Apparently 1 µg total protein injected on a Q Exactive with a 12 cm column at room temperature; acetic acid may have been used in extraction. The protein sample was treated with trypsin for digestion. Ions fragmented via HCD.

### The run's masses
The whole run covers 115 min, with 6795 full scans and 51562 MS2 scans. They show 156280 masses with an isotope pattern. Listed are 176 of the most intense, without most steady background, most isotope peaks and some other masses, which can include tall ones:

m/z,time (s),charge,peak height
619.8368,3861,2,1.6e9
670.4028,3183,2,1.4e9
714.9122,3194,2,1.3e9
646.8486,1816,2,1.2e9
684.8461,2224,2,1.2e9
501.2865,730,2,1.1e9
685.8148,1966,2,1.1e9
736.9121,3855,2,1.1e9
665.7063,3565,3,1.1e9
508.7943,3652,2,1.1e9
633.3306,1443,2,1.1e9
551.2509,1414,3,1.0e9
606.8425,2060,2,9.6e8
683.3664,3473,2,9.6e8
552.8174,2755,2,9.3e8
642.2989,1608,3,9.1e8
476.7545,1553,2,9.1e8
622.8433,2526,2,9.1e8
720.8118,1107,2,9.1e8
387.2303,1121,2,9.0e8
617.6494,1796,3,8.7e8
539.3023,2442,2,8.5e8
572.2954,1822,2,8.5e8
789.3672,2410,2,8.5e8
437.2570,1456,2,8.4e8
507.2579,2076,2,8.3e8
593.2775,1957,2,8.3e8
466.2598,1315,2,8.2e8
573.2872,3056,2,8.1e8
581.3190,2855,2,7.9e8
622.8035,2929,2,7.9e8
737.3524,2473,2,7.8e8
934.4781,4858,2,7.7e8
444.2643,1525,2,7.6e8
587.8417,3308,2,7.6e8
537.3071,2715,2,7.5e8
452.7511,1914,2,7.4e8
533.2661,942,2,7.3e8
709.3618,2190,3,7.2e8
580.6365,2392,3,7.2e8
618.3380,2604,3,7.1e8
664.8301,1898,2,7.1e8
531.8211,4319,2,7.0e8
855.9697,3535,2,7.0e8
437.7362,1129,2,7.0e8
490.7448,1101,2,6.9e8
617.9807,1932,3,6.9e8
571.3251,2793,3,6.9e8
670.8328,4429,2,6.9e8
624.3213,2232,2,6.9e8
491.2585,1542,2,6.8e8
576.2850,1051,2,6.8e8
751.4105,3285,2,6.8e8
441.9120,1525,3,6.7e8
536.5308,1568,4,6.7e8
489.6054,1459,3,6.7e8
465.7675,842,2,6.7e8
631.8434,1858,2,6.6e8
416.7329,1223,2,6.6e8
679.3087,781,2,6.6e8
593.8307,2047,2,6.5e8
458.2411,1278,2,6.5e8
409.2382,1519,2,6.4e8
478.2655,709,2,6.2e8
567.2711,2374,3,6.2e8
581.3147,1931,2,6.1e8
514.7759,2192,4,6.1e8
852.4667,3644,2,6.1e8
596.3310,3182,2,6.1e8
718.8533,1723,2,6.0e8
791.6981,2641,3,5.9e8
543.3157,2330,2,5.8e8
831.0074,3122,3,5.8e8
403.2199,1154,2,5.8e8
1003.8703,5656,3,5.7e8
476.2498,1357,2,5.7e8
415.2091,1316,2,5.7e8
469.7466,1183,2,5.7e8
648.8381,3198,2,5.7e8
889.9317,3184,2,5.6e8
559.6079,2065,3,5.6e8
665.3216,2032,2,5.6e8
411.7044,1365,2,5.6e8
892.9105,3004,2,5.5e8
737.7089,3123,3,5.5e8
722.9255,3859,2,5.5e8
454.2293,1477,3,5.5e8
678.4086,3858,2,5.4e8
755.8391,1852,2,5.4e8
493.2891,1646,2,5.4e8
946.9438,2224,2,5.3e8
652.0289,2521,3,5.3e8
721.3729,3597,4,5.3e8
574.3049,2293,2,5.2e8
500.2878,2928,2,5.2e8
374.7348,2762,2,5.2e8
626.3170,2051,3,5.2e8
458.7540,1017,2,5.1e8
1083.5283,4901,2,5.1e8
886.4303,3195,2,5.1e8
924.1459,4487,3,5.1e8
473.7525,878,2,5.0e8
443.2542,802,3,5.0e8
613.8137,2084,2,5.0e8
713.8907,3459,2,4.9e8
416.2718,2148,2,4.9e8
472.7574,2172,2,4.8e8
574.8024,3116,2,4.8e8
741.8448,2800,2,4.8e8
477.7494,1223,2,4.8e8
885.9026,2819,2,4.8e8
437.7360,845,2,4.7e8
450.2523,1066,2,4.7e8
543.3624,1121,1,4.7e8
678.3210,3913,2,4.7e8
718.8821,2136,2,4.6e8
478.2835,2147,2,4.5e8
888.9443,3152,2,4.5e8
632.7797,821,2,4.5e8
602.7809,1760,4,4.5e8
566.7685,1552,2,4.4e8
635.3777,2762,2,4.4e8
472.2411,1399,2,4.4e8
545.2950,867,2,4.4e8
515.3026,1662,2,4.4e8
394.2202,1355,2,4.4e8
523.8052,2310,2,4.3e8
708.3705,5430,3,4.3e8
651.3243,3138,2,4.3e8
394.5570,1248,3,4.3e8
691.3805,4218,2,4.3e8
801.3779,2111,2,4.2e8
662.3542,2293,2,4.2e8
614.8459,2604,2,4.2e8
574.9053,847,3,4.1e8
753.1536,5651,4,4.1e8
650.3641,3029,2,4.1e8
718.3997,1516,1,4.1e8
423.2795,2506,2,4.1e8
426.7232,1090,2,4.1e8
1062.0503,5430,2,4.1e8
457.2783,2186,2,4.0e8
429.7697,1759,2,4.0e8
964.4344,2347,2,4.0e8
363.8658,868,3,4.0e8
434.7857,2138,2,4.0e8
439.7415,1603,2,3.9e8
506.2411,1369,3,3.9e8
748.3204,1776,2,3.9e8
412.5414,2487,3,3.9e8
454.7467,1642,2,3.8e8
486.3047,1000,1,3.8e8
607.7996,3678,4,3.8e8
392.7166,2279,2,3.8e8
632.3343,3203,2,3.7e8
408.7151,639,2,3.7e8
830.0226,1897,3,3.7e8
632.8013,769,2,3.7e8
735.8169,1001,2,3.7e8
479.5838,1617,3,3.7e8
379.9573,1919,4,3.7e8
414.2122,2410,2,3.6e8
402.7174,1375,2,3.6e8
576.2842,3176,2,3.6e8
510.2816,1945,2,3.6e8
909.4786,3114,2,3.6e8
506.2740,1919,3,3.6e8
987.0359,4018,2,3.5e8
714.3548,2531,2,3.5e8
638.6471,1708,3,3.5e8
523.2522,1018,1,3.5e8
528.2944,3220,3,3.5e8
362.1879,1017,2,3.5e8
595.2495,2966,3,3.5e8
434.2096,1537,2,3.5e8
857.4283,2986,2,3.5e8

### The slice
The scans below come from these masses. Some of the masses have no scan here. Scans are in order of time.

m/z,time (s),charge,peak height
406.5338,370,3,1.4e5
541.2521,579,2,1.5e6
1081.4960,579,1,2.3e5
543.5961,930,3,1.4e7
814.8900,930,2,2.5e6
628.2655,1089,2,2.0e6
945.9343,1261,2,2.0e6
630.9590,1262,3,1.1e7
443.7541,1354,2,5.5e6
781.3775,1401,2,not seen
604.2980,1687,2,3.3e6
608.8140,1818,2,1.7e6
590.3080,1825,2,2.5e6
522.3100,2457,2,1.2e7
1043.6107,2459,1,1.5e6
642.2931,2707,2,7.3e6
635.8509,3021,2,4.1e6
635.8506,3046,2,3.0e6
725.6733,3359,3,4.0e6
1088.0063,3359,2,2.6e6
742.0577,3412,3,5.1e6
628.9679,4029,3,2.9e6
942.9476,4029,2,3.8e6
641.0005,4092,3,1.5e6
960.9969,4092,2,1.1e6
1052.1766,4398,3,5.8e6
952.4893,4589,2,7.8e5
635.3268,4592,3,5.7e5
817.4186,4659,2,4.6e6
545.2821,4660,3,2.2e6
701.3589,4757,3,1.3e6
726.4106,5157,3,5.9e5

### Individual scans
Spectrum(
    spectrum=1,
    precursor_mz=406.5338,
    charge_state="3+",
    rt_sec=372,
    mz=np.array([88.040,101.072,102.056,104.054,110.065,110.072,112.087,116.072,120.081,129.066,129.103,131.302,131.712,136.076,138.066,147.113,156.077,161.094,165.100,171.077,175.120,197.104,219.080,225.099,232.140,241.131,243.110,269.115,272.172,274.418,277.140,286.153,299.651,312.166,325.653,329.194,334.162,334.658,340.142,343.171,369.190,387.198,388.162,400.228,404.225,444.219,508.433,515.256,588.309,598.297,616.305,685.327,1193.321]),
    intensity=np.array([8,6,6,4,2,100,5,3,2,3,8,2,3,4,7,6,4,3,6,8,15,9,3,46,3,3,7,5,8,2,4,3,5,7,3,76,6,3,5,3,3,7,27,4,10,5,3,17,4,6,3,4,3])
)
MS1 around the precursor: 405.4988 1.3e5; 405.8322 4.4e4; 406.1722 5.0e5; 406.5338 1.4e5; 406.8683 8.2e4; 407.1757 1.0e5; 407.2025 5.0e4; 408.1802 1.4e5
Fragment assignments: y3+ = 329.19 | b4+ = 515.26 | y1+ = 175.12 | immonium D = 88.04 | y3-NH3+ = 312.17 | b3+ = 387.20 | immonium Q = 101.07 | y3++ = 165.10 | immonium E = 102.06 | b5-H2O+ = 598.30 | y4+ = 444.22 | immonium R-NH3 = 112.09 | b5-H2O++ = 299.65 | b6-H2O+ = 685.33 | a5+ = 588.31 | b2+ = 286.15 | b5+ = 616.31 | y2+ = 232.14 | b6-H2O++ = 343.17 | b3-H2O+ = 369.19
Match: RETQTSADPGR
Probability correct: 99%

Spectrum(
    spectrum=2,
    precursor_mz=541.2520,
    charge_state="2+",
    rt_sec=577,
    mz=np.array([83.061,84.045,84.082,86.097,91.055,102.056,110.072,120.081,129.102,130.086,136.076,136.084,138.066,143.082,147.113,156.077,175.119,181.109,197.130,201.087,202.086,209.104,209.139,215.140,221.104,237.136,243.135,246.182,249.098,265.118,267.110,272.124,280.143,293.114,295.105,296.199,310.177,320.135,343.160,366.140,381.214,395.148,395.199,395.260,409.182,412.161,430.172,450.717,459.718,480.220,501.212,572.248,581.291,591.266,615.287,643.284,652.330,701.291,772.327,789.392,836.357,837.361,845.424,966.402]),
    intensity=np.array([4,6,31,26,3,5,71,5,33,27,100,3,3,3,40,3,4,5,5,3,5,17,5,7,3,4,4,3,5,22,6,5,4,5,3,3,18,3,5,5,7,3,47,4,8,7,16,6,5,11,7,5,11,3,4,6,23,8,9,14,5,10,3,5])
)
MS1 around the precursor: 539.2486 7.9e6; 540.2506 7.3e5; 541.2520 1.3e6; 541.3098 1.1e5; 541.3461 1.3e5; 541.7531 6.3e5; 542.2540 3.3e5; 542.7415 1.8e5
Fragment assignments: immonium Y = 136.08 | immonium H = 110.07 | y7++ = 395.20 | y1+ = 147.11 | y1-H2O+ = 129.10 | immonium K-NH3 = 84.08 | y1-NH3+ = 130.09 | y6+ = 652.33 | a2+ = 265.12 | y2+ = 310.18 | internal HA = 209.10 | b3+ = 430.17 | y7+ = 789.39 | y5+ = 581.29 | b7+ = 772.33 | b6+ = 701.29 | internal EHAA = 409.18 | b3-H2O+ = 412.16 | y3+ = 381.21 | b4+ = 501.21 | immonium E-H2O = 84.05 | internal EH = 267.11 | y8-H2O++ = 450.72 | internal EH-H2O = 249.10 | b5+ = 572.25 | internal AAE = 272.12 | immonium E = 102.06 | internal AAEA = 343.16 | b2+ = 293.11 | y8++ = 459.72 | internal HA-CO = 181.11 | internal HAA = 280.14 | internal AA = 143.08 | internal AE = 201.09
Match: YEHAAEAYK
Probability correct: 99%

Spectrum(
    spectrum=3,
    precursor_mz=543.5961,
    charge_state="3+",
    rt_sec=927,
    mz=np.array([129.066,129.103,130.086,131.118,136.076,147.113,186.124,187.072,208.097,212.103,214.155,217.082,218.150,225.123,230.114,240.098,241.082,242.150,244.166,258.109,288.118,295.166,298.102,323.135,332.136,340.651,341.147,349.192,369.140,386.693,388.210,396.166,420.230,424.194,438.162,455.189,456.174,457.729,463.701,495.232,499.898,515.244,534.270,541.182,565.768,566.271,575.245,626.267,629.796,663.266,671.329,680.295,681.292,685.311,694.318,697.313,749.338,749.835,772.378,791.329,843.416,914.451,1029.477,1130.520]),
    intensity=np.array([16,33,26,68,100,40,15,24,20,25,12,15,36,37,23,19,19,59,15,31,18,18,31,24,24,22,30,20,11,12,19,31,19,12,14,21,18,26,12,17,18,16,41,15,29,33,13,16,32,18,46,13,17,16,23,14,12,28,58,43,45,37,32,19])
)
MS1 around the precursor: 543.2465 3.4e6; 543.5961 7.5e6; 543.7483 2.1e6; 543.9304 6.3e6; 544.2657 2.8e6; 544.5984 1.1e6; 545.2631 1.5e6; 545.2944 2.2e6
Fragment assignments: b2+ = 242.15 | y7+ = 772.38 | y6+ = 671.33 | y8+ = 843.42 | y5+ = 534.27 | y1+ = 147.11 | y9+ = 914.45 | b2-NH3+ = 225.12 | y2+ = 218.15 | y1-H2O+ = 129.10 | y11++ 13C = 566.27 | y13++ = 629.80 | y10+ = 1029.48 | internal QE = 258.11 | y11++ = 565.77 | y15-NH3++ = 749.84 | y9++ = 457.73 | y1-NH3+ = 130.09 | internal GAT-H2O = 212.10 | internal EG = 187.07 | internal GAT = 230.11 | y14++ = 694.32 | y3+ = 349.19 | y11+ = 1130.52 | internal QE-H2O = 240.10 | y4+ = 420.23 | internal ATD = 288.12 | internal GA = 129.07 | y10++ = 515.24 | y14-H2O++ = 685.31 | internal TD = 217.08 | b7-H2O+ = 697.31 | y15-H2O++ = 749.34 | internal ATHN = 424.19 | y7++ = 386.69 | a2+ = 214.16
Match: IQEGATDAATHNAMAK
Probability correct: 99%

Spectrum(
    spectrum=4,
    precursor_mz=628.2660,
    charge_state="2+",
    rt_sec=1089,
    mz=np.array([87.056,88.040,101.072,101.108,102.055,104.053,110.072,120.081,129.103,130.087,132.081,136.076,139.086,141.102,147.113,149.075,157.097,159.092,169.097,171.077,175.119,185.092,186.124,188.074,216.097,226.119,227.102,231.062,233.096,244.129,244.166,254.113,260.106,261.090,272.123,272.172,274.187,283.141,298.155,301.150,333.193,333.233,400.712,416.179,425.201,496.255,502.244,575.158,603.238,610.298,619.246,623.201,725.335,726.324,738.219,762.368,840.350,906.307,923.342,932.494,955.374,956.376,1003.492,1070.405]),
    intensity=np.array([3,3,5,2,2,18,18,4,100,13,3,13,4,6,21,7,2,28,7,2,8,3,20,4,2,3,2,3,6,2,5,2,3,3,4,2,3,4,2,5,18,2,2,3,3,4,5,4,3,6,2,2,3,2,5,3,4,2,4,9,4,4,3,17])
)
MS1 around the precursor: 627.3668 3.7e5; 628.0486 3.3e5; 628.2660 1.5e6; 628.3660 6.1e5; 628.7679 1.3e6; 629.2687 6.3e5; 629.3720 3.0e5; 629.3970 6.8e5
Fragment assignments: y1-H2O+ = 129.10 | immonium W = 159.09 | y1+ = 147.11 | b2+ = 186.12 | y2+ = 333.19 | y8+ = 1070.41 | y1-NH3+ = 130.09 | immonium Y = 136.08 | b2-NH3+ = 169.10 | y4+ = 610.30 | b3+ = 301.15 | b8+ = 923.34 | y6+ = 840.35 | b3-H2O+ = 283.14 | y7+ 13C = 956.38 | y3+ = 496.26 | y7+ = 955.37 | b4+ = 416.18 | immonium N = 87.06 | y5+ = 725.34 | immonium D = 88.04 | immonium K = 101.11 | b8-NH3+ = 906.31
Match: GKDDDDNYWK
Probability correct: 99%

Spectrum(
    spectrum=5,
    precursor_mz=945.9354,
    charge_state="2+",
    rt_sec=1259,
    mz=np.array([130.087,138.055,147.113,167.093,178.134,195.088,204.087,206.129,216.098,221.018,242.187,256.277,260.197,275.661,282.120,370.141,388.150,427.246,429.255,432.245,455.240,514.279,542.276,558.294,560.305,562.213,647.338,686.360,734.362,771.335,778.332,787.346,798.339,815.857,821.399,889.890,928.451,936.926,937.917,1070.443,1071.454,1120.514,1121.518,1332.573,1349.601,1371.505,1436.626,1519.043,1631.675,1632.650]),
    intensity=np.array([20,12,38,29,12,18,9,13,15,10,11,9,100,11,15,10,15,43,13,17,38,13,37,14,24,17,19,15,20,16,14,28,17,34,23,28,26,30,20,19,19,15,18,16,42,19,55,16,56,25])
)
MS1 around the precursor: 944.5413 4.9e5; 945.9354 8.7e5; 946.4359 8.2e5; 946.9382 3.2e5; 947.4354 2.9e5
Fragment assignments: y2+ = 260.20 | b18+ = 1631.68 | y16+ = 1436.63 | a4+ = 427.25 | y15+ = 1349.60 | b4+ = 455.24 | y1+ = 147.11 | b5+ = 542.28 | y18++ = 815.86 | parent-H2O++ = 936.93 | internal GH-CO = 167.09 | y17++ = 787.35 | y6+ = 560.31 | y9+ = 821.40 | y8+ = 734.36 | y1-NH3+ = 130.09 | y7+ = 647.34 | y12+ 13C = 1121.52 | internal GH = 195.09 | y4+ = 432.25 | b8+ = 771.34 | y15-NH3+ = 1332.57 | internal SGA = 216.10 | y12+ = 1120.51 | internal GHS = 282.12 | y17-H2O++ = 778.33 | a5+ = 514.28 | y2-H2O+ = 242.19
Match: LFGHSGGDNNASSSGAGDIK
Probability correct: 99%

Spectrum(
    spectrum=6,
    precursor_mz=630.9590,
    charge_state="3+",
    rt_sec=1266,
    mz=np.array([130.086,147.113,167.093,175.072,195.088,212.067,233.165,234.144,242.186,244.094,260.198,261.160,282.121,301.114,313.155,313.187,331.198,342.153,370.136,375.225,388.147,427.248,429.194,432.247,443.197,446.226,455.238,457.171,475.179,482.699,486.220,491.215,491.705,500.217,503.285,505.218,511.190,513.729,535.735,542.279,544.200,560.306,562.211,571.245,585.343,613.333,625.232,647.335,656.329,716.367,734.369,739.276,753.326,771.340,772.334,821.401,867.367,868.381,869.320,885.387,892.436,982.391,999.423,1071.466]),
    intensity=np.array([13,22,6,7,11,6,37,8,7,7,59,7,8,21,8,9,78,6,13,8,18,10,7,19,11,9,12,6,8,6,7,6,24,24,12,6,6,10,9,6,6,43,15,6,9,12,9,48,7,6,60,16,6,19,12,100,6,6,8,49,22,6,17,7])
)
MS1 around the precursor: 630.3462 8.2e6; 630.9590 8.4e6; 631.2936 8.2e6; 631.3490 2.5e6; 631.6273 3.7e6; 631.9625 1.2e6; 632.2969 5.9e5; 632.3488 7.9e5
Same neutral mass as scan 5, in a different charge state and at about the same time. Shared peaks include that scan's b8+, y1+, y2+, y4+, y6+, y7+, y8+ and y9+.
Fragment assignments: y9+ = 821.40 | y8+ = 734.37 | y2+ = 260.20 | b9+ = 885.39 | y7+ = 647.34 | y6+ = 560.31 | a2+ = 233.17 | b10++ = 500.22 | b10-NH3++ = 491.71 | y1+ = 147.11 | y10+ = 892.44 | internal GAGD = 301.11 | b8+ = 771.34 | y4+ = 432.25 | b10+ = 999.42 | y1-NH3+ = 130.09 | b4+ = 455.24 | y5+ = 503.29 | internal GH = 195.09 | b9++ = 443.20 | a4+ = 427.25 | b11++ = 535.74 | y3+ = 375.23 | internal GHS = 282.12 | internal SS = 175.07 | internal AGD = 244.09 | b2+ = 261.16 | y2-H2O+ = 242.19 | b8-H2O+ = 753.33 | b5+ = 542.28 | internal GH-CO = 167.09 | b10-H2O++ = 491.22 | b10-NH3+ = 982.39 | y8-H2O+ = 716.37 | b9-H2O+ = 867.37
Match: LFGHSGGDNNASSSGAGDIK
Probability correct: 99%

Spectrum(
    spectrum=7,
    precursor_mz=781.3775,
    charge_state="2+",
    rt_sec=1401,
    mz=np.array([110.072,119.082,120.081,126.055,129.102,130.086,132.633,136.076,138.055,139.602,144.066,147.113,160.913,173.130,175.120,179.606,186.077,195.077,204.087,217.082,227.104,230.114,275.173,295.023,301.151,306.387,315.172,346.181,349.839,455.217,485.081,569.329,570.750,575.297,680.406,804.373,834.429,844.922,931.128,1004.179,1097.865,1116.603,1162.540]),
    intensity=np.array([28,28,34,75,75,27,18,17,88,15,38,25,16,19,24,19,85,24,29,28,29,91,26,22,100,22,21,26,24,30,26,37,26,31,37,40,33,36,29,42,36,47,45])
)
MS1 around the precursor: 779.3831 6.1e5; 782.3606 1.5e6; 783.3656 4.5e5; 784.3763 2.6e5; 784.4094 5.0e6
Fragment assignments: b3+ = 301.15 | b2+ = 230.11 | y1-H2O+ = 129.10 | y10+ = 1162.54 | y7+ = 804.37 | y5+ = 575.30 | immonium H = 110.07 | y1-NH3+ = 130.09 | y3+ = 275.17 | y1+ = 147.11 | immonium Y = 136.08
Match: TQAVQMVNDYHAGK
Probability correct: 99%

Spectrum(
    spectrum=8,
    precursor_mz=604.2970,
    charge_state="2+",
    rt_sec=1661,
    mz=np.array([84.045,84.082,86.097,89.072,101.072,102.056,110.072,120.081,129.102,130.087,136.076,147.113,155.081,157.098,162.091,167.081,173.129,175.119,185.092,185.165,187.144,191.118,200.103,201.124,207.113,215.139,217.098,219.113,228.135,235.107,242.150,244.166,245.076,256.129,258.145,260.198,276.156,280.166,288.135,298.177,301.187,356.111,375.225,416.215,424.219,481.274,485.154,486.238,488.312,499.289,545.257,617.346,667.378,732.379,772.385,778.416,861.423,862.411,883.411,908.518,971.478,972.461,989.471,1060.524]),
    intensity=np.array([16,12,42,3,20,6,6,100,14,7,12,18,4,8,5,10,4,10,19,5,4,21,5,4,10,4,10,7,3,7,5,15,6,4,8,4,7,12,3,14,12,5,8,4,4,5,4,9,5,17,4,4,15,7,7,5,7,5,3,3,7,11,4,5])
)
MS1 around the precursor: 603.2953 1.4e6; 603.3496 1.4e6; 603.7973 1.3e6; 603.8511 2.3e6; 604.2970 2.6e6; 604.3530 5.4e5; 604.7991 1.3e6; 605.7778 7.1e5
Fragment assignments: immonium F = 120.08 | immonium L/I = 86.10 | a2+ = 191.12 | immonium Q = 101.07 | y1+ = 147.11 | immonium E-H2O = 84.05 | y1-H2O+ = 129.10 | immonium K-NH3 = 84.08 | y8-NH3+ = 972.46 | y8-H2O++ = 486.24 | y3+ = 375.23 | y2-H2O+ = 258.15 | y2+ = 276.16 | y7+ = 861.42 | y6+ = 732.38 | b2+ = 219.11 | y1-NH3+ = 130.09 | y8-H2O+ = 971.48 | immonium E = 102.06 | internal ED = 245.08 | y9+ = 1060.52 | y4+ = 488.31 | internal AQ = 200.10 | y8+ = 989.47 | y5+ = 617.35
Match: FAQEDELVEK
Probability correct: 99%
Likely co-fragmented peptide: FSAQNIEDGPK (2+), giving b2+ = 235.11 | y2+ = 244.17 | y3+ = 301.19 | y4+ = 416.22 | y5+ = 545.26 | y7+ = 772.39

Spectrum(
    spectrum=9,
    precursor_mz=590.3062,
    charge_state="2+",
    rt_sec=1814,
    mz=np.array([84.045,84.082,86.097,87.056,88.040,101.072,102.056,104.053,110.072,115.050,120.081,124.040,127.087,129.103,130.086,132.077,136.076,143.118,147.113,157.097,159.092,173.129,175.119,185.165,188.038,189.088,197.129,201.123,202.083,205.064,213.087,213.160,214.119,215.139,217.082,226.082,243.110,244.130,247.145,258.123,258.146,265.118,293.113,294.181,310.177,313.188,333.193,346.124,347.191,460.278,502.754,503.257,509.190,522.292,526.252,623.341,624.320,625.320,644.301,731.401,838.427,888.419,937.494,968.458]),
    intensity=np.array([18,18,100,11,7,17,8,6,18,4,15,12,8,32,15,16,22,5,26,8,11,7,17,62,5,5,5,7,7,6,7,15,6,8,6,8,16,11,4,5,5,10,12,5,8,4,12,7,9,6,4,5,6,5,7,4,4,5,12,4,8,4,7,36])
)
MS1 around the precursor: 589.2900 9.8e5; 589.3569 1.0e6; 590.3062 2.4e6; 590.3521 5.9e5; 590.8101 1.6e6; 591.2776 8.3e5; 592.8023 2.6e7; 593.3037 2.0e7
Fragment assignments: y1-H2O+ = 129.10 | y1+ = 147.11 | immonium Y = 136.08 | immonium E-H2O = 84.05 | immonium K-NH3 = 84.08 | immonium Q = 101.07 | b2+ = 243.11 | y1-NH3+ = 130.09 | a1+ = 87.06 | y2+ = 310.18 | immonium E = 102.06 | y7+ = 838.43 | b2-NH3+ = 226.08 | y4+ = 526.25 | y8+ = 937.49 | y5+ = 625.32
Match: NQVNVVSEYK
Probability correct: 99%

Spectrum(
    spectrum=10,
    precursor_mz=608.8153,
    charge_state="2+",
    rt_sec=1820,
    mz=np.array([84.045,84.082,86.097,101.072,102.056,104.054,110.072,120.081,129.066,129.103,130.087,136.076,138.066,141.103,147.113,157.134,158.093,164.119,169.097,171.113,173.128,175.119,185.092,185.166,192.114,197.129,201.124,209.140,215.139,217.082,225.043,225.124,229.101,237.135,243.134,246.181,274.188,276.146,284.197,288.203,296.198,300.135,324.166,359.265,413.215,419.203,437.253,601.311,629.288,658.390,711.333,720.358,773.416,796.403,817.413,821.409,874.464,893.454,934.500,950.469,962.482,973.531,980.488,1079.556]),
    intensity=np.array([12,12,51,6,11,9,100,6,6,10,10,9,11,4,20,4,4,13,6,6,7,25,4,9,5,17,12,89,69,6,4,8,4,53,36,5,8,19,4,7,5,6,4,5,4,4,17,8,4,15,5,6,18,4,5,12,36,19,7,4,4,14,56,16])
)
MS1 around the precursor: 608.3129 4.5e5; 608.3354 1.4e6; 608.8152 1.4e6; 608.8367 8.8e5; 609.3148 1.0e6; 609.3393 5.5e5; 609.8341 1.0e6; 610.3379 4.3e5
Fragment assignments: immonium H = 110.07 | a2+ = 209.14 | y8+ = 980.49 | b2+ = 237.14 | immonium L/I = 86.10 | y1+ = 175.12 | y7+ = 893.45 | y3+ = 437.25 | y9+ = 1079.56 | immonium M = 104.05 | immonium Y = 136.08 | y2+ = 274.19 | internal PM = 229.10 | b3+ = 324.17 | y6+ = 796.40 | internal SP = 185.09 | y1-NH3+ = 158.09 | y8-H2O+ = 962.48
Match: HVSPMIDYVR
Probability correct: 99%
Likely co-fragmented peptide: ELVTDGNQLVK (2+), giving y1+ = 147.11 | b2+ = 243.13 | y2+ = 246.18 | y3+ = 359.27 | y6+ = 658.39 | y7+ = 773.42 | y8+ = 874.46 | y9+ = 973.53

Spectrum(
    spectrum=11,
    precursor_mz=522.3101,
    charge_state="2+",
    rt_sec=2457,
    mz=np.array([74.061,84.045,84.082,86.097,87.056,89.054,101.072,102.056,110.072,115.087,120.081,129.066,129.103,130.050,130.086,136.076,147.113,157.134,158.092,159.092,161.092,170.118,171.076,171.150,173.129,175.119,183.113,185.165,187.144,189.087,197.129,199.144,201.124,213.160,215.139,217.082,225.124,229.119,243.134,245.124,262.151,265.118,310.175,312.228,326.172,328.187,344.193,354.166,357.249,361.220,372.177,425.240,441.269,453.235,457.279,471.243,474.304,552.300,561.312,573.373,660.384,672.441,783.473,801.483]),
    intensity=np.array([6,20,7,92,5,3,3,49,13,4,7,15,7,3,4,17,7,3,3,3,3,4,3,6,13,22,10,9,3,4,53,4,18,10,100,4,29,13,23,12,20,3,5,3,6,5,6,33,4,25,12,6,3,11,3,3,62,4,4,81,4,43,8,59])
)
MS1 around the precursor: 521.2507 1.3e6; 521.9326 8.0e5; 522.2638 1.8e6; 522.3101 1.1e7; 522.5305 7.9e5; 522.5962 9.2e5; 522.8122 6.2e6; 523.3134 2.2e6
Fragment assignments: a2+ = 215.14 | immonium L/I = 86.10 | y5+ = 573.37 | y4+ = 474.30 | y7+ = 801.48 | a1+ = 102.06 | y6+ = 672.44 | b3-H2O+ = 354.17 | b2-H2O+ = 225.12 | y3+ = 361.22 | b2+ = 243.13 | y1+ = 175.12 | y2+ = 262.15 | immonium E-H2O = 84.05 | internal EV-CO = 201.12 | internal EV = 229.12 | b3+ = 372.18 | y2-NH3+ = 245.12 | b4-H2O+ = 453.24 | internal VL = 213.16 | internal VL-CO = 185.17 | y7-H2O+ = 783.47 | internal VV-CO = 171.15 | y3-NH3+ = 344.19 | internal EVV = 328.19 | internal EVV-H2O = 310.18 | b5-H2O+ = 552.30 | internal VV = 199.14 | b4+ = 471.24 | internal IEVV = 441.27 | y1-NH3+ = 158.09 | internal VVL = 312.23 | y4-NH3+ = 457.28
Match: EIEVVLVSR
Probability correct: 99%

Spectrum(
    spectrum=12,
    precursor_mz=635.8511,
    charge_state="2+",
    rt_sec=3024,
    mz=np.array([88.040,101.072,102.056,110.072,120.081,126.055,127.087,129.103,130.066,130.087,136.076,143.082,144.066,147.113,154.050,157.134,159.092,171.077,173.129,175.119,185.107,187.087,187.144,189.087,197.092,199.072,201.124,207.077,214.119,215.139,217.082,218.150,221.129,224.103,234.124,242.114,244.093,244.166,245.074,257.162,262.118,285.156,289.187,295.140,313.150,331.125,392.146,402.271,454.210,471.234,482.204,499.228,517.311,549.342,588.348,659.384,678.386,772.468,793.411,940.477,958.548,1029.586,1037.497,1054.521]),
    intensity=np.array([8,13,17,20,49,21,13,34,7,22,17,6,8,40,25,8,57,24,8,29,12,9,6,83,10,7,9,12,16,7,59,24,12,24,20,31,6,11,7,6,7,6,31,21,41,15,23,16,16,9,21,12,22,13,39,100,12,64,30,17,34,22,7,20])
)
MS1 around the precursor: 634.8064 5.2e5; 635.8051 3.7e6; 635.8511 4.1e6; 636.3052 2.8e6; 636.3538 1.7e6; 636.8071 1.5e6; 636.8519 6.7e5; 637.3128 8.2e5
Fragment assignments: y7+ = 659.38 | y8+ = 772.47 | immonium W = 159.09 | b3+ = 313.15 | y6+ = 588.35 | y9+ = 958.55 | b2+ = 242.11 | y1+ = 175.12 | b2-H2O+ = 224.10 | y10+ = 1029.59 | y5+ = 517.31 | b3-H2O+ = 295.14 | b4-NH3+ = 482.20 | a2+ = 214.12 | a1+ = 127.09 | immonium Q = 101.07 | b4+ = 499.23 | a4+ = 471.23 | internal AA = 143.08 | y2-NH3+ = 257.16 | a3+ = 285.16
Match: [Delta:H(2)C(2)]-QSAWLAAGSVVR
Probability correct: 90%

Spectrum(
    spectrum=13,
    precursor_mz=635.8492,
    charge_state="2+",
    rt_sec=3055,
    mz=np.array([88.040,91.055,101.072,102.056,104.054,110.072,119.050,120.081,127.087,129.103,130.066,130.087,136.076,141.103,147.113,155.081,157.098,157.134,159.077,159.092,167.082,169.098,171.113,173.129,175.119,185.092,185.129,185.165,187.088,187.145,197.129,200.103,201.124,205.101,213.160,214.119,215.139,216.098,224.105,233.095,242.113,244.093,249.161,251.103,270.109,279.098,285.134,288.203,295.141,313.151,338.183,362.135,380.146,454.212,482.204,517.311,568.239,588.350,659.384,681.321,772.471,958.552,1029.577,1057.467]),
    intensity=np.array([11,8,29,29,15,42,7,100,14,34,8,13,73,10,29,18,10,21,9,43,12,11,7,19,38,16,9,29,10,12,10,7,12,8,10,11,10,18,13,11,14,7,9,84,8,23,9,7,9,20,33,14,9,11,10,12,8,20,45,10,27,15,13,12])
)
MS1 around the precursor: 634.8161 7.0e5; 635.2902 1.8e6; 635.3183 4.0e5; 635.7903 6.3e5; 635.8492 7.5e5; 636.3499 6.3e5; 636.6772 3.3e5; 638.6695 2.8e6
Same precursor as scan 12. Recurring here: scan 12's b3+, y1+, y5+, y6+, y7+, y8+, y9+ and y10+.
Fragment assignments: y7+ = 659.38 | immonium W = 159.09 | y1+ = 175.12 | immonium Q = 101.07 | y8+ = 772.47 | y6+ = 588.35 | b3+ = 313.15 | internal AGS = 216.10 | b1+ = 155.08 | y9+ = 958.55 | a1+ = 127.09 | b2+ = 242.11 | b2-H2O+ = 224.11 | y10+ = 1029.58 | y5+ = 517.31 | a2+ = 214.12 | b4-NH3+ = 482.20 | b3-H2O+ = 295.14 | internal AAG = 200.10
Match: [Delta:H(2)C(2)]-QSAWLAAGSVVR
Probability correct: 90%

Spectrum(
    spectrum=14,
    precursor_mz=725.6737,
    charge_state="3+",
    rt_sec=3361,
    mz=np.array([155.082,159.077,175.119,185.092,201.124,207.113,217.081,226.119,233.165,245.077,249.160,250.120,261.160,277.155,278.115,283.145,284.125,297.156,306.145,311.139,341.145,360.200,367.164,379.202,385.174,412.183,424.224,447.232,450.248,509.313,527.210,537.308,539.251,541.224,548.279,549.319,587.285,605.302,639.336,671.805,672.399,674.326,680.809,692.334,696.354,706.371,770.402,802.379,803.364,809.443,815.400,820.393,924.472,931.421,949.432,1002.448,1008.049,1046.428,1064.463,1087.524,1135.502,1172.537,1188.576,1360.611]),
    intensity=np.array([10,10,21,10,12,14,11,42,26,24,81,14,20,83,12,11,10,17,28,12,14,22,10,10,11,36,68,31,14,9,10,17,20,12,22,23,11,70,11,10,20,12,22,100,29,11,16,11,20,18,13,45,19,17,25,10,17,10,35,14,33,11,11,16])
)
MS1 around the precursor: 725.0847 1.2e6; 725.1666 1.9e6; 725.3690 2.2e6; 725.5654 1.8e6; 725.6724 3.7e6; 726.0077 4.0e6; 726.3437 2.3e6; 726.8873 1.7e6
Fragment assignments: y7+ = 692.33 | b2+ = 277.16 | a2+ = 249.16 | y6+ = 605.30 | b3+ = 424.22 | y8+ = 820.39 | internal PQ = 226.12 | internal DPQA = 412.18 | y10+ = 1064.46 | y11+ = 1135.50 | y4+ = 447.23 | internal FL-CO = 233.17 | y9+ = 949.43 | internal DE = 245.08 | y5+ = 548.28 | y13++ = 680.81 | y3+ = 360.20 | y1+ = 175.12 | internal FL = 261.16 | internal FLYD = 539.25 | y8-NH3+ = 803.36 | internal PQA = 297.16 | b4+ = 537.31 | y9-H2O+ = 931.42 | y13+ = 1360.61 | internal DPQ = 341.15 | b6+ = 815.40 | internal PQADE = 541.22 | internal YF = 311.14 | y7-H2O+ = 674.33 | internal YF-CO = 283.15 | y6-H2O+ = 587.29 | internal DE-CO = 217.08 | y8-H2O+ = 802.38 | y13-H2O++ = 671.81 | internal GT = 159.08 | a4+ = 509.31
Match: LYFLYDPQADEQSGTSGQR
Probability correct: 99%

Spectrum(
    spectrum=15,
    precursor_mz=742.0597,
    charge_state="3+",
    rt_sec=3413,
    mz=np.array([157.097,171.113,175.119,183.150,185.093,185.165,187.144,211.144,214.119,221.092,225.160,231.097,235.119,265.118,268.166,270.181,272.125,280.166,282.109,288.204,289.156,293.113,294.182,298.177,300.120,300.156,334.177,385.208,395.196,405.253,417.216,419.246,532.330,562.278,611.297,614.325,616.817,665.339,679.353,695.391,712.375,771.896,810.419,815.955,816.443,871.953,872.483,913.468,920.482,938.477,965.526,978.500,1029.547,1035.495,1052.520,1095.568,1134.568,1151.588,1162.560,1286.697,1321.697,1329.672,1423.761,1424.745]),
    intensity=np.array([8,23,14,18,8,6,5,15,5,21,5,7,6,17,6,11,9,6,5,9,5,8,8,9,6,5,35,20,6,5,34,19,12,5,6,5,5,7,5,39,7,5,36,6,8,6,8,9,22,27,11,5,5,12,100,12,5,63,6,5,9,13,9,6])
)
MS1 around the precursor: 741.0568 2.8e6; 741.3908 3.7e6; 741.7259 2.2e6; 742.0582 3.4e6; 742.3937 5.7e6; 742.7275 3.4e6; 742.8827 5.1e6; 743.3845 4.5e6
Fragment assignments: y4+ = 417.22 | b2+ = 171.11 | y19++ = 920.48 | b4+ = 385.21 | y14+ = 1329.67 | y12+ = 1095.57 | b3+ = 270.18 | internal GVD = 272.13 | internal PSL = 298.18 | y14++ = 665.34 | y18++ = 871.95 | internal PIG = 268.17 | internal DPS = 300.12 | internal PSL-H2O = 280.17 | y6+ = 611.30 | y16++ = 771.90 | y13++ = 616.82 | b22-NH3++ = 1029.55 | internal DPS-H2O = 282.11
Match: LGVDPSLVNPHGGAVSIGHPIGM
Probability correct: 90%

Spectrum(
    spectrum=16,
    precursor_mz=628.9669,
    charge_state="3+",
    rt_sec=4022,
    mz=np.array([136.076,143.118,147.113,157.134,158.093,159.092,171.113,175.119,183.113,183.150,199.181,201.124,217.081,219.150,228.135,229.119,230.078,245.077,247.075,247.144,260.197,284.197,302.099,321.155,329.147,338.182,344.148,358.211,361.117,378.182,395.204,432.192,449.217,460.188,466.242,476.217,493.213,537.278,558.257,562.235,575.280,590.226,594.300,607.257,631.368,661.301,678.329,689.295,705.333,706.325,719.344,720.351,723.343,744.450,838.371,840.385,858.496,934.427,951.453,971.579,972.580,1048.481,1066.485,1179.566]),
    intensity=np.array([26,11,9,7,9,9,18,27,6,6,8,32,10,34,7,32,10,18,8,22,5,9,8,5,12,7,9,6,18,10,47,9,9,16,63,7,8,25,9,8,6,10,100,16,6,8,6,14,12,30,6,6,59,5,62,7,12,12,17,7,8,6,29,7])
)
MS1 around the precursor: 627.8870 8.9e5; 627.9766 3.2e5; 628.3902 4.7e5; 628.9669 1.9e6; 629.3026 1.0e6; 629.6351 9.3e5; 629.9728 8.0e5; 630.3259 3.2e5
Fragment assignments: y6+ = 594.30 | y4+ = 466.24 | y8+ = 838.37 | y7+ = 723.34 | y3+ = 395.20 | a2+ = 219.15 | internal LD = 229.12 | internal LD-CO = 201.12 | b6+ = 706.33 | y10+ = 1066.49 | y1+ = 175.12 | immonium Y = 136.08 | y5+ = 537.28 | b2+ = 247.14 | internal DE = 245.08 | internal MDN = 361.12 | y9+ = 951.45 | internal VMDN = 460.19 | b5+ = 607.26 | b6-NH3+ = 689.30 | b8+ = 934.43 | y7-H2O+ = 705.33 | internal DNV = 329.15 | internal DN = 230.08 | b5-NH3+ = 590.23 | internal DE-CO = 217.08 | b3+ = 378.18 | y4-NH3+ = 449.22 | y1-NH3+ = 158.09 | internal DLD = 344.15 | internal DEG = 302.10 | internal MD = 247.08 | b4+ = 493.21 | y2+ = 338.18 | y11+ = 1179.57 | a6+ = 678.33 | y10-H2O+ = 1048.48 | y2-NH3+ = 321.16
Match: FVMDNVLDLDEGAAGYR
Probability correct: 99%

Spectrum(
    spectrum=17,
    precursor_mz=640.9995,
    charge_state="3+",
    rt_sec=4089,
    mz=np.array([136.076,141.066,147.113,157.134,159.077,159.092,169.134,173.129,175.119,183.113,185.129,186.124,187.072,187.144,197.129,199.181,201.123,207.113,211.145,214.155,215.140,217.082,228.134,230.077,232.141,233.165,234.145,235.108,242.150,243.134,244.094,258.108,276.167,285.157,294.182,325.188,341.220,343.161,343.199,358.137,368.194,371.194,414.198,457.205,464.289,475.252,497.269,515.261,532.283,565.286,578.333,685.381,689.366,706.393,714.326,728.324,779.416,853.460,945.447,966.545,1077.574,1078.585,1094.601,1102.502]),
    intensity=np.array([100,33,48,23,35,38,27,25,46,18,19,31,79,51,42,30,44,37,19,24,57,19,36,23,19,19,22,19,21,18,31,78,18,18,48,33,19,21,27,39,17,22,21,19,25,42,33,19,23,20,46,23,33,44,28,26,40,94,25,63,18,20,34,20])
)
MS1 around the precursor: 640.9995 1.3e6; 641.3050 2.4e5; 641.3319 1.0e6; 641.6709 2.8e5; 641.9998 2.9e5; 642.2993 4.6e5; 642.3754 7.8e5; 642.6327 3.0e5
Fragment assignments: y7+ = 853.46 | b2+ = 187.07 | b3+ = 258.11 | y8+ = 966.55 | y2+ = 294.18 | y1+ = 147.11 | y5+ = 578.33 | y6+ = 706.39 | internal NDQ = 358.14 | a2+ = 159.08 | y9+ = 1094.60 | y6-NH3+ = 689.37 | a4+ = 343.20 | b7+ = 728.32 | y4+ = 464.29 | b4+ = 371.19 | internal IND = 343.16 | internal DAIN = 414.20 | y9-NH3+ 13C = 1078.59 | internal NDQV = 457.21 | internal VQL = 341.22 | y9-NH3+ = 1077.57 | internal NGI = 285.16
Match: ADAINDQVQLFQNGIFK
Probability correct: 99%

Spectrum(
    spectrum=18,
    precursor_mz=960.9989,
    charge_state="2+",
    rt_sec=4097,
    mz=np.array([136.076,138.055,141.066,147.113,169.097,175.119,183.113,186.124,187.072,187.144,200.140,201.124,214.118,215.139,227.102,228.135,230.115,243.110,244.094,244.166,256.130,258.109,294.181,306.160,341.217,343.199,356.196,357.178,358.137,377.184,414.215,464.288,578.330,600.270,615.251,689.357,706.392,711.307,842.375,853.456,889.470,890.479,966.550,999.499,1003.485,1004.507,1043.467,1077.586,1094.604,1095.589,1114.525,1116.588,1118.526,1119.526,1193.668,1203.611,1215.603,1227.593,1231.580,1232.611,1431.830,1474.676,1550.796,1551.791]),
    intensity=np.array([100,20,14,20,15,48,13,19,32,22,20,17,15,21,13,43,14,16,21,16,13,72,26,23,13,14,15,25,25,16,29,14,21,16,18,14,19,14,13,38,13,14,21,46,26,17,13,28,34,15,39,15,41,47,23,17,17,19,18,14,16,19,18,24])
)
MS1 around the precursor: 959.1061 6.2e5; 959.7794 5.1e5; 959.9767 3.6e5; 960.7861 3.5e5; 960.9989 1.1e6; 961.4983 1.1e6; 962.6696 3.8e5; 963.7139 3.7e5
Same neutral mass as scan 17, in a different charge state and at about the same time. Recurring here: scan 17's y1+, y2+, y4+, y5+, y6+, y7+, y8+ and y9+.
Fragment assignments: b3+ = 258.11 | y7+ = 853.46 | y9+ = 1094.60 | b2+ = 187.07 | y9-NH3+ = 1077.59 | y2+ = 294.18 | internal NDQ = 358.14 | y13+ 13C = 1551.79 | y10+ = 1193.67 | y8+ = 966.55 | y5+ = 578.33 | y1+ = 147.11 | y6+ = 706.39 | y13+ = 1550.80 | b11+ = 1215.60 | b6+ = 600.27 | internal QVQ = 356.20 | y4+ = 464.29 | a3+ = 230.12 | y6-NH3+ = 689.36 | internal VQL = 341.22
Match: ADAINDQVQLFQNGIFK
Probability correct: 99%

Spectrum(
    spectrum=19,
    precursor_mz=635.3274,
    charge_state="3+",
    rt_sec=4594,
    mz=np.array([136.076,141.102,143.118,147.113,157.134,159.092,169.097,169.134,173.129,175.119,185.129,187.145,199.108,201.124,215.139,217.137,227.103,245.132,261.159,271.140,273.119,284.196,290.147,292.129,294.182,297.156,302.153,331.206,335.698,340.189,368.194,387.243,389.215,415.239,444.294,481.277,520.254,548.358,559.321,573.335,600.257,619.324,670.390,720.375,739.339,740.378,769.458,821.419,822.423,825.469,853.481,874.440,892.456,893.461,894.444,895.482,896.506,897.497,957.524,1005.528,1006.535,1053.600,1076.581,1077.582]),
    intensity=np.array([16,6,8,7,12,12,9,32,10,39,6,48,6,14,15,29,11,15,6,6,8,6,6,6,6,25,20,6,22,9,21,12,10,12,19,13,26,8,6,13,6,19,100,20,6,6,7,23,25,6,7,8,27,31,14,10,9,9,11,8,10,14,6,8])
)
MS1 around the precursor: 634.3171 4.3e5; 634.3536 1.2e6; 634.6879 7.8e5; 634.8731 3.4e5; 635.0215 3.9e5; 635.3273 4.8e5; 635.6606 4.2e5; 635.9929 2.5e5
Fragment assignments: y6+ = 670.39 | y1+ = 175.12 | y6++ = 335.70 | y4+ = 444.29 | y5+ = 573.34 | y9+ = 957.52 | internal PEL = 340.19 | y7+ = 769.46 | internal SFG = 292.13 | y3+ = 331.21
Match: ADQGDLISFGMVPELVGR
Probability correct: 90%
Likely co-fragmented peptide: LMGILPAQALATTVMVDR (3+), giving b2+ = 245.13 | y2+ = 290.15 | b3+ = 302.15 | y3+ = 389.22 | b4+ = 415.24 | y4+ = 520.25 | y5+ = 619.32 | y6+ = 720.38 | y7+ = 821.42 | y8+ = 892.46 | y10+ = 1076.58

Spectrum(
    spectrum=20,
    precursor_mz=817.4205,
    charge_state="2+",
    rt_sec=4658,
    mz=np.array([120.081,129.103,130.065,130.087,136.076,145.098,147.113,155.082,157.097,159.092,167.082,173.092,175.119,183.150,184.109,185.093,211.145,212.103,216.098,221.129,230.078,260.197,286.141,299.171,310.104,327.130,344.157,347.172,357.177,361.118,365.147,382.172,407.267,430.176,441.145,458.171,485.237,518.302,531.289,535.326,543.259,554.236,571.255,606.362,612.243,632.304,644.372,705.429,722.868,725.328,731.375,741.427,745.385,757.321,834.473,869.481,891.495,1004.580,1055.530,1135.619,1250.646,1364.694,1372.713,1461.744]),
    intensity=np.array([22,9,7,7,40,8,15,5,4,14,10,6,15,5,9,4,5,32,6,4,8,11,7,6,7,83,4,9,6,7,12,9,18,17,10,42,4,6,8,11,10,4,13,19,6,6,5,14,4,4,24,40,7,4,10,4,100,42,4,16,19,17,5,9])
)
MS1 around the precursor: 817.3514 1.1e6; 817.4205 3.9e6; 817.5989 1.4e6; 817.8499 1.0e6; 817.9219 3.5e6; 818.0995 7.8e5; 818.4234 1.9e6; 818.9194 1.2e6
Fragment assignments: y8+ = 891.50 | internal PND = 327.13 | internal PNDM = 458.17 | y9+ = 1004.58 | internal PN = 212.10 | y13++ = 731.38 | immonium F = 120.08 | y11+ = 1250.65 | y5+ = 606.36 | y3+ = 407.27 | y12+ = 1364.69 | y10+ = 1135.62 | y1+ = 147.11 | y6+ = 705.43 | internal PNDMI = 571.26 | y4+ = 535.33 | y2+ = 260.20 | y7+ = 834.47 | y13+ = 1461.74 | internal PN-CO = 184.11 | internal AQF = 347.17 | y1-H2O+ = 129.10 | a2+ = 145.10 | internal ND = 230.08 | internal GEV = 286.14 | y1-NH3+ = 130.09 | internal NDM = 361.12 | internal VAQ = 299.17 | b2+ = 173.09 | b6-H2O+ = 612.24 | internal GEVA = 357.18 | y4-NH3+ = 518.30 | b2-H2O+ = 155.08 | b7-H2O+ = 725.33 | y13-NH3++ = 722.87
Match: ATPNDMIGEVAQFIK
Probability correct: 99%

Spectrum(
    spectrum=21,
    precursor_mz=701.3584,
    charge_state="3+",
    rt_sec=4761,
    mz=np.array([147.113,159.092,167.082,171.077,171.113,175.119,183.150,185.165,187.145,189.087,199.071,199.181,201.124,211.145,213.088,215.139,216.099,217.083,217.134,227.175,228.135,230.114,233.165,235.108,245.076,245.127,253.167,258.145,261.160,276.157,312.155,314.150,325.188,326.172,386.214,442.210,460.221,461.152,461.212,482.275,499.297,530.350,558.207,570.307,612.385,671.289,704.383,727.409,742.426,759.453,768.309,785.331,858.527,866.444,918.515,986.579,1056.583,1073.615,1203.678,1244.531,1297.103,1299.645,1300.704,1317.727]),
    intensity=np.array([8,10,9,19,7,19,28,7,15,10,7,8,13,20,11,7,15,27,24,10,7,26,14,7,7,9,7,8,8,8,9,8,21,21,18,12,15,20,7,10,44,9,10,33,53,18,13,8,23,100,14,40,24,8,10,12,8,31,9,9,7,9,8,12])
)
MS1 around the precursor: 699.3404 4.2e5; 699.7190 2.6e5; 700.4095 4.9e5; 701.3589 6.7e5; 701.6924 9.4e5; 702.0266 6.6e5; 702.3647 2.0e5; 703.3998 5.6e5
Fragment assignments: y6+ = 759.45 | y5+ = 612.39 | y4+ = 499.30 | b7+ = 785.33 | y9+ = 1073.62 | internal PI-CO = 183.15 | b2+ = 217.08 | y2+ = 230.11 | internal PF-CO = 217.13 | y7+ = 858.53 | y6-NH3+ = 742.43 | internal PIN = 325.19 | internal DPI = 326.17 | internal PI = 211.15 | b4+ = 461.15 | y3+ = 386.21 | b6+ = 671.29 | internal SQ = 216.10 | internal PFSQ = 460.22 | internal FI-CO = 233.17 | b7-NH3+ = 768.31 | y11+ = 1317.73 | y8+ = 986.58 | y2-NH3+ = 213.09 | y4-NH3+ = 482.28 | a2+ = 189.09 | internal IL = 227.18 | b5+ = 558.21 | b11+ = 1244.53 | internal PF = 245.13 | y9-NH3+ = 1056.58 | internal IL-CO = 199.18 | internal FI = 261.16 | y11-NH3+ = 1300.70 | internal DE = 245.08 | internal IN = 228.14 | b2-H2O+ = 199.07 | internal FS = 235.11
Match: TDEDPINPFSQVFILRPN
Probability correct: 99%

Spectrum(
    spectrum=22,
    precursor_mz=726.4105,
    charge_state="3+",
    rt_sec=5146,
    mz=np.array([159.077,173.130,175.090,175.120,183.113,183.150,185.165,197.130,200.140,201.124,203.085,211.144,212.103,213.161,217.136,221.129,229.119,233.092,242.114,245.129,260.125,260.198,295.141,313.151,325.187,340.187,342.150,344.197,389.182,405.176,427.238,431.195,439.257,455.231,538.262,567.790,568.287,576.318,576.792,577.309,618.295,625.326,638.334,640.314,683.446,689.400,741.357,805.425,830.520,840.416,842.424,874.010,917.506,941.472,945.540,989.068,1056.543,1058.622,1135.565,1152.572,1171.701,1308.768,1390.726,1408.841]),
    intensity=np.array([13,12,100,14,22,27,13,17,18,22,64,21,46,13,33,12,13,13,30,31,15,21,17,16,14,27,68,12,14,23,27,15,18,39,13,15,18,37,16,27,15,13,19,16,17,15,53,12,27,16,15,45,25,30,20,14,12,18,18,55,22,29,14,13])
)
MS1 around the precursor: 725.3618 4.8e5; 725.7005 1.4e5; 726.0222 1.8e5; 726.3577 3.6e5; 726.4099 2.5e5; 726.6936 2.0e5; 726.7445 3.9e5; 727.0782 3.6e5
Fragment assignments: a2+ = 175.09 | b2+ = 203.09 | y15++ = 874.01 | internal PLEVH = 576.32 | y11+ = 1308.77 | internal PLE = 340.19 | y7+ = 830.52 | y10+ = 1171.70 | y2+ = 260.20 | y8+ = 945.54 | internal LDPL = 439.26 | y9+ = 1058.62 | y6+ = 683.45 | b4+ = 431.20 | internal PLEVHL = 689.40 | internal PNI = 325.19
Match: AMLDPLEVHLLDFPNIVIK
Probability correct: 99%

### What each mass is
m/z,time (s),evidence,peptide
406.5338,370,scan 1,RETQTSADPGR
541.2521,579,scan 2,YEHAAEAYK
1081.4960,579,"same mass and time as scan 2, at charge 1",YEHAAEAYK
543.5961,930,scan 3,IQEGATDAATHNAMAK
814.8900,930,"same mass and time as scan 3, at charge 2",IQEGATDAATHNAMAK
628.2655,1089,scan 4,GKDDDDNYWK
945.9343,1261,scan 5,LFGHSGGDNNASSSGAGDIK
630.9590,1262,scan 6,LFGHSGGDNNASSSGAGDIK
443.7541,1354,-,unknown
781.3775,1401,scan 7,TQAVQMVNDYHAGK
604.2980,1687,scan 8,FAQEDELVEK
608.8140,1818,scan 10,HVSPMIDYVR
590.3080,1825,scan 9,NQVNVVSEYK
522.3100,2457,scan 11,EIEVVLVSR
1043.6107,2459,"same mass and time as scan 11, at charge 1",EIEVVLVSR
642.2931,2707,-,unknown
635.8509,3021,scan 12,[Delta:H(2)C(2)]-QSAWLAAGSVVR
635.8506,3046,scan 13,[Delta:H(2)C(2)]-QSAWLAAGSVVR
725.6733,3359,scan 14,LYFLYDPQADEQSGTSGQR
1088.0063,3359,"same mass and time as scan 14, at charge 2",LYFLYDPQADEQSGTSGQR
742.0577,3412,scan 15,LGVDPSLVNPHGGAVSIGHPIGM
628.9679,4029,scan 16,FVMDNVLDLDEGAAGYR
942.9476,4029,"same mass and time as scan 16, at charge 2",FVMDNVLDLDEGAAGYR
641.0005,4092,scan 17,ADAINDQVQLFQNGIFK
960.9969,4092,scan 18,ADAINDQVQLFQNGIFK
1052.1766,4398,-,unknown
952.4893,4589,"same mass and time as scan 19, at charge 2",ADQGDLISFGMVPELVGR
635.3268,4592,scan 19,ADQGDLISFGMVPELVGR
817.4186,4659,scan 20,ATPNDMIGEVAQFIK
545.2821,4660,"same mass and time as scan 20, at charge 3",ATPNDMIGEVAQFIK
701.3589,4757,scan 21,TDEDPINPFSQVFILRPN
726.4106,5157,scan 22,AMLDPLEVHLLDFPNIVIK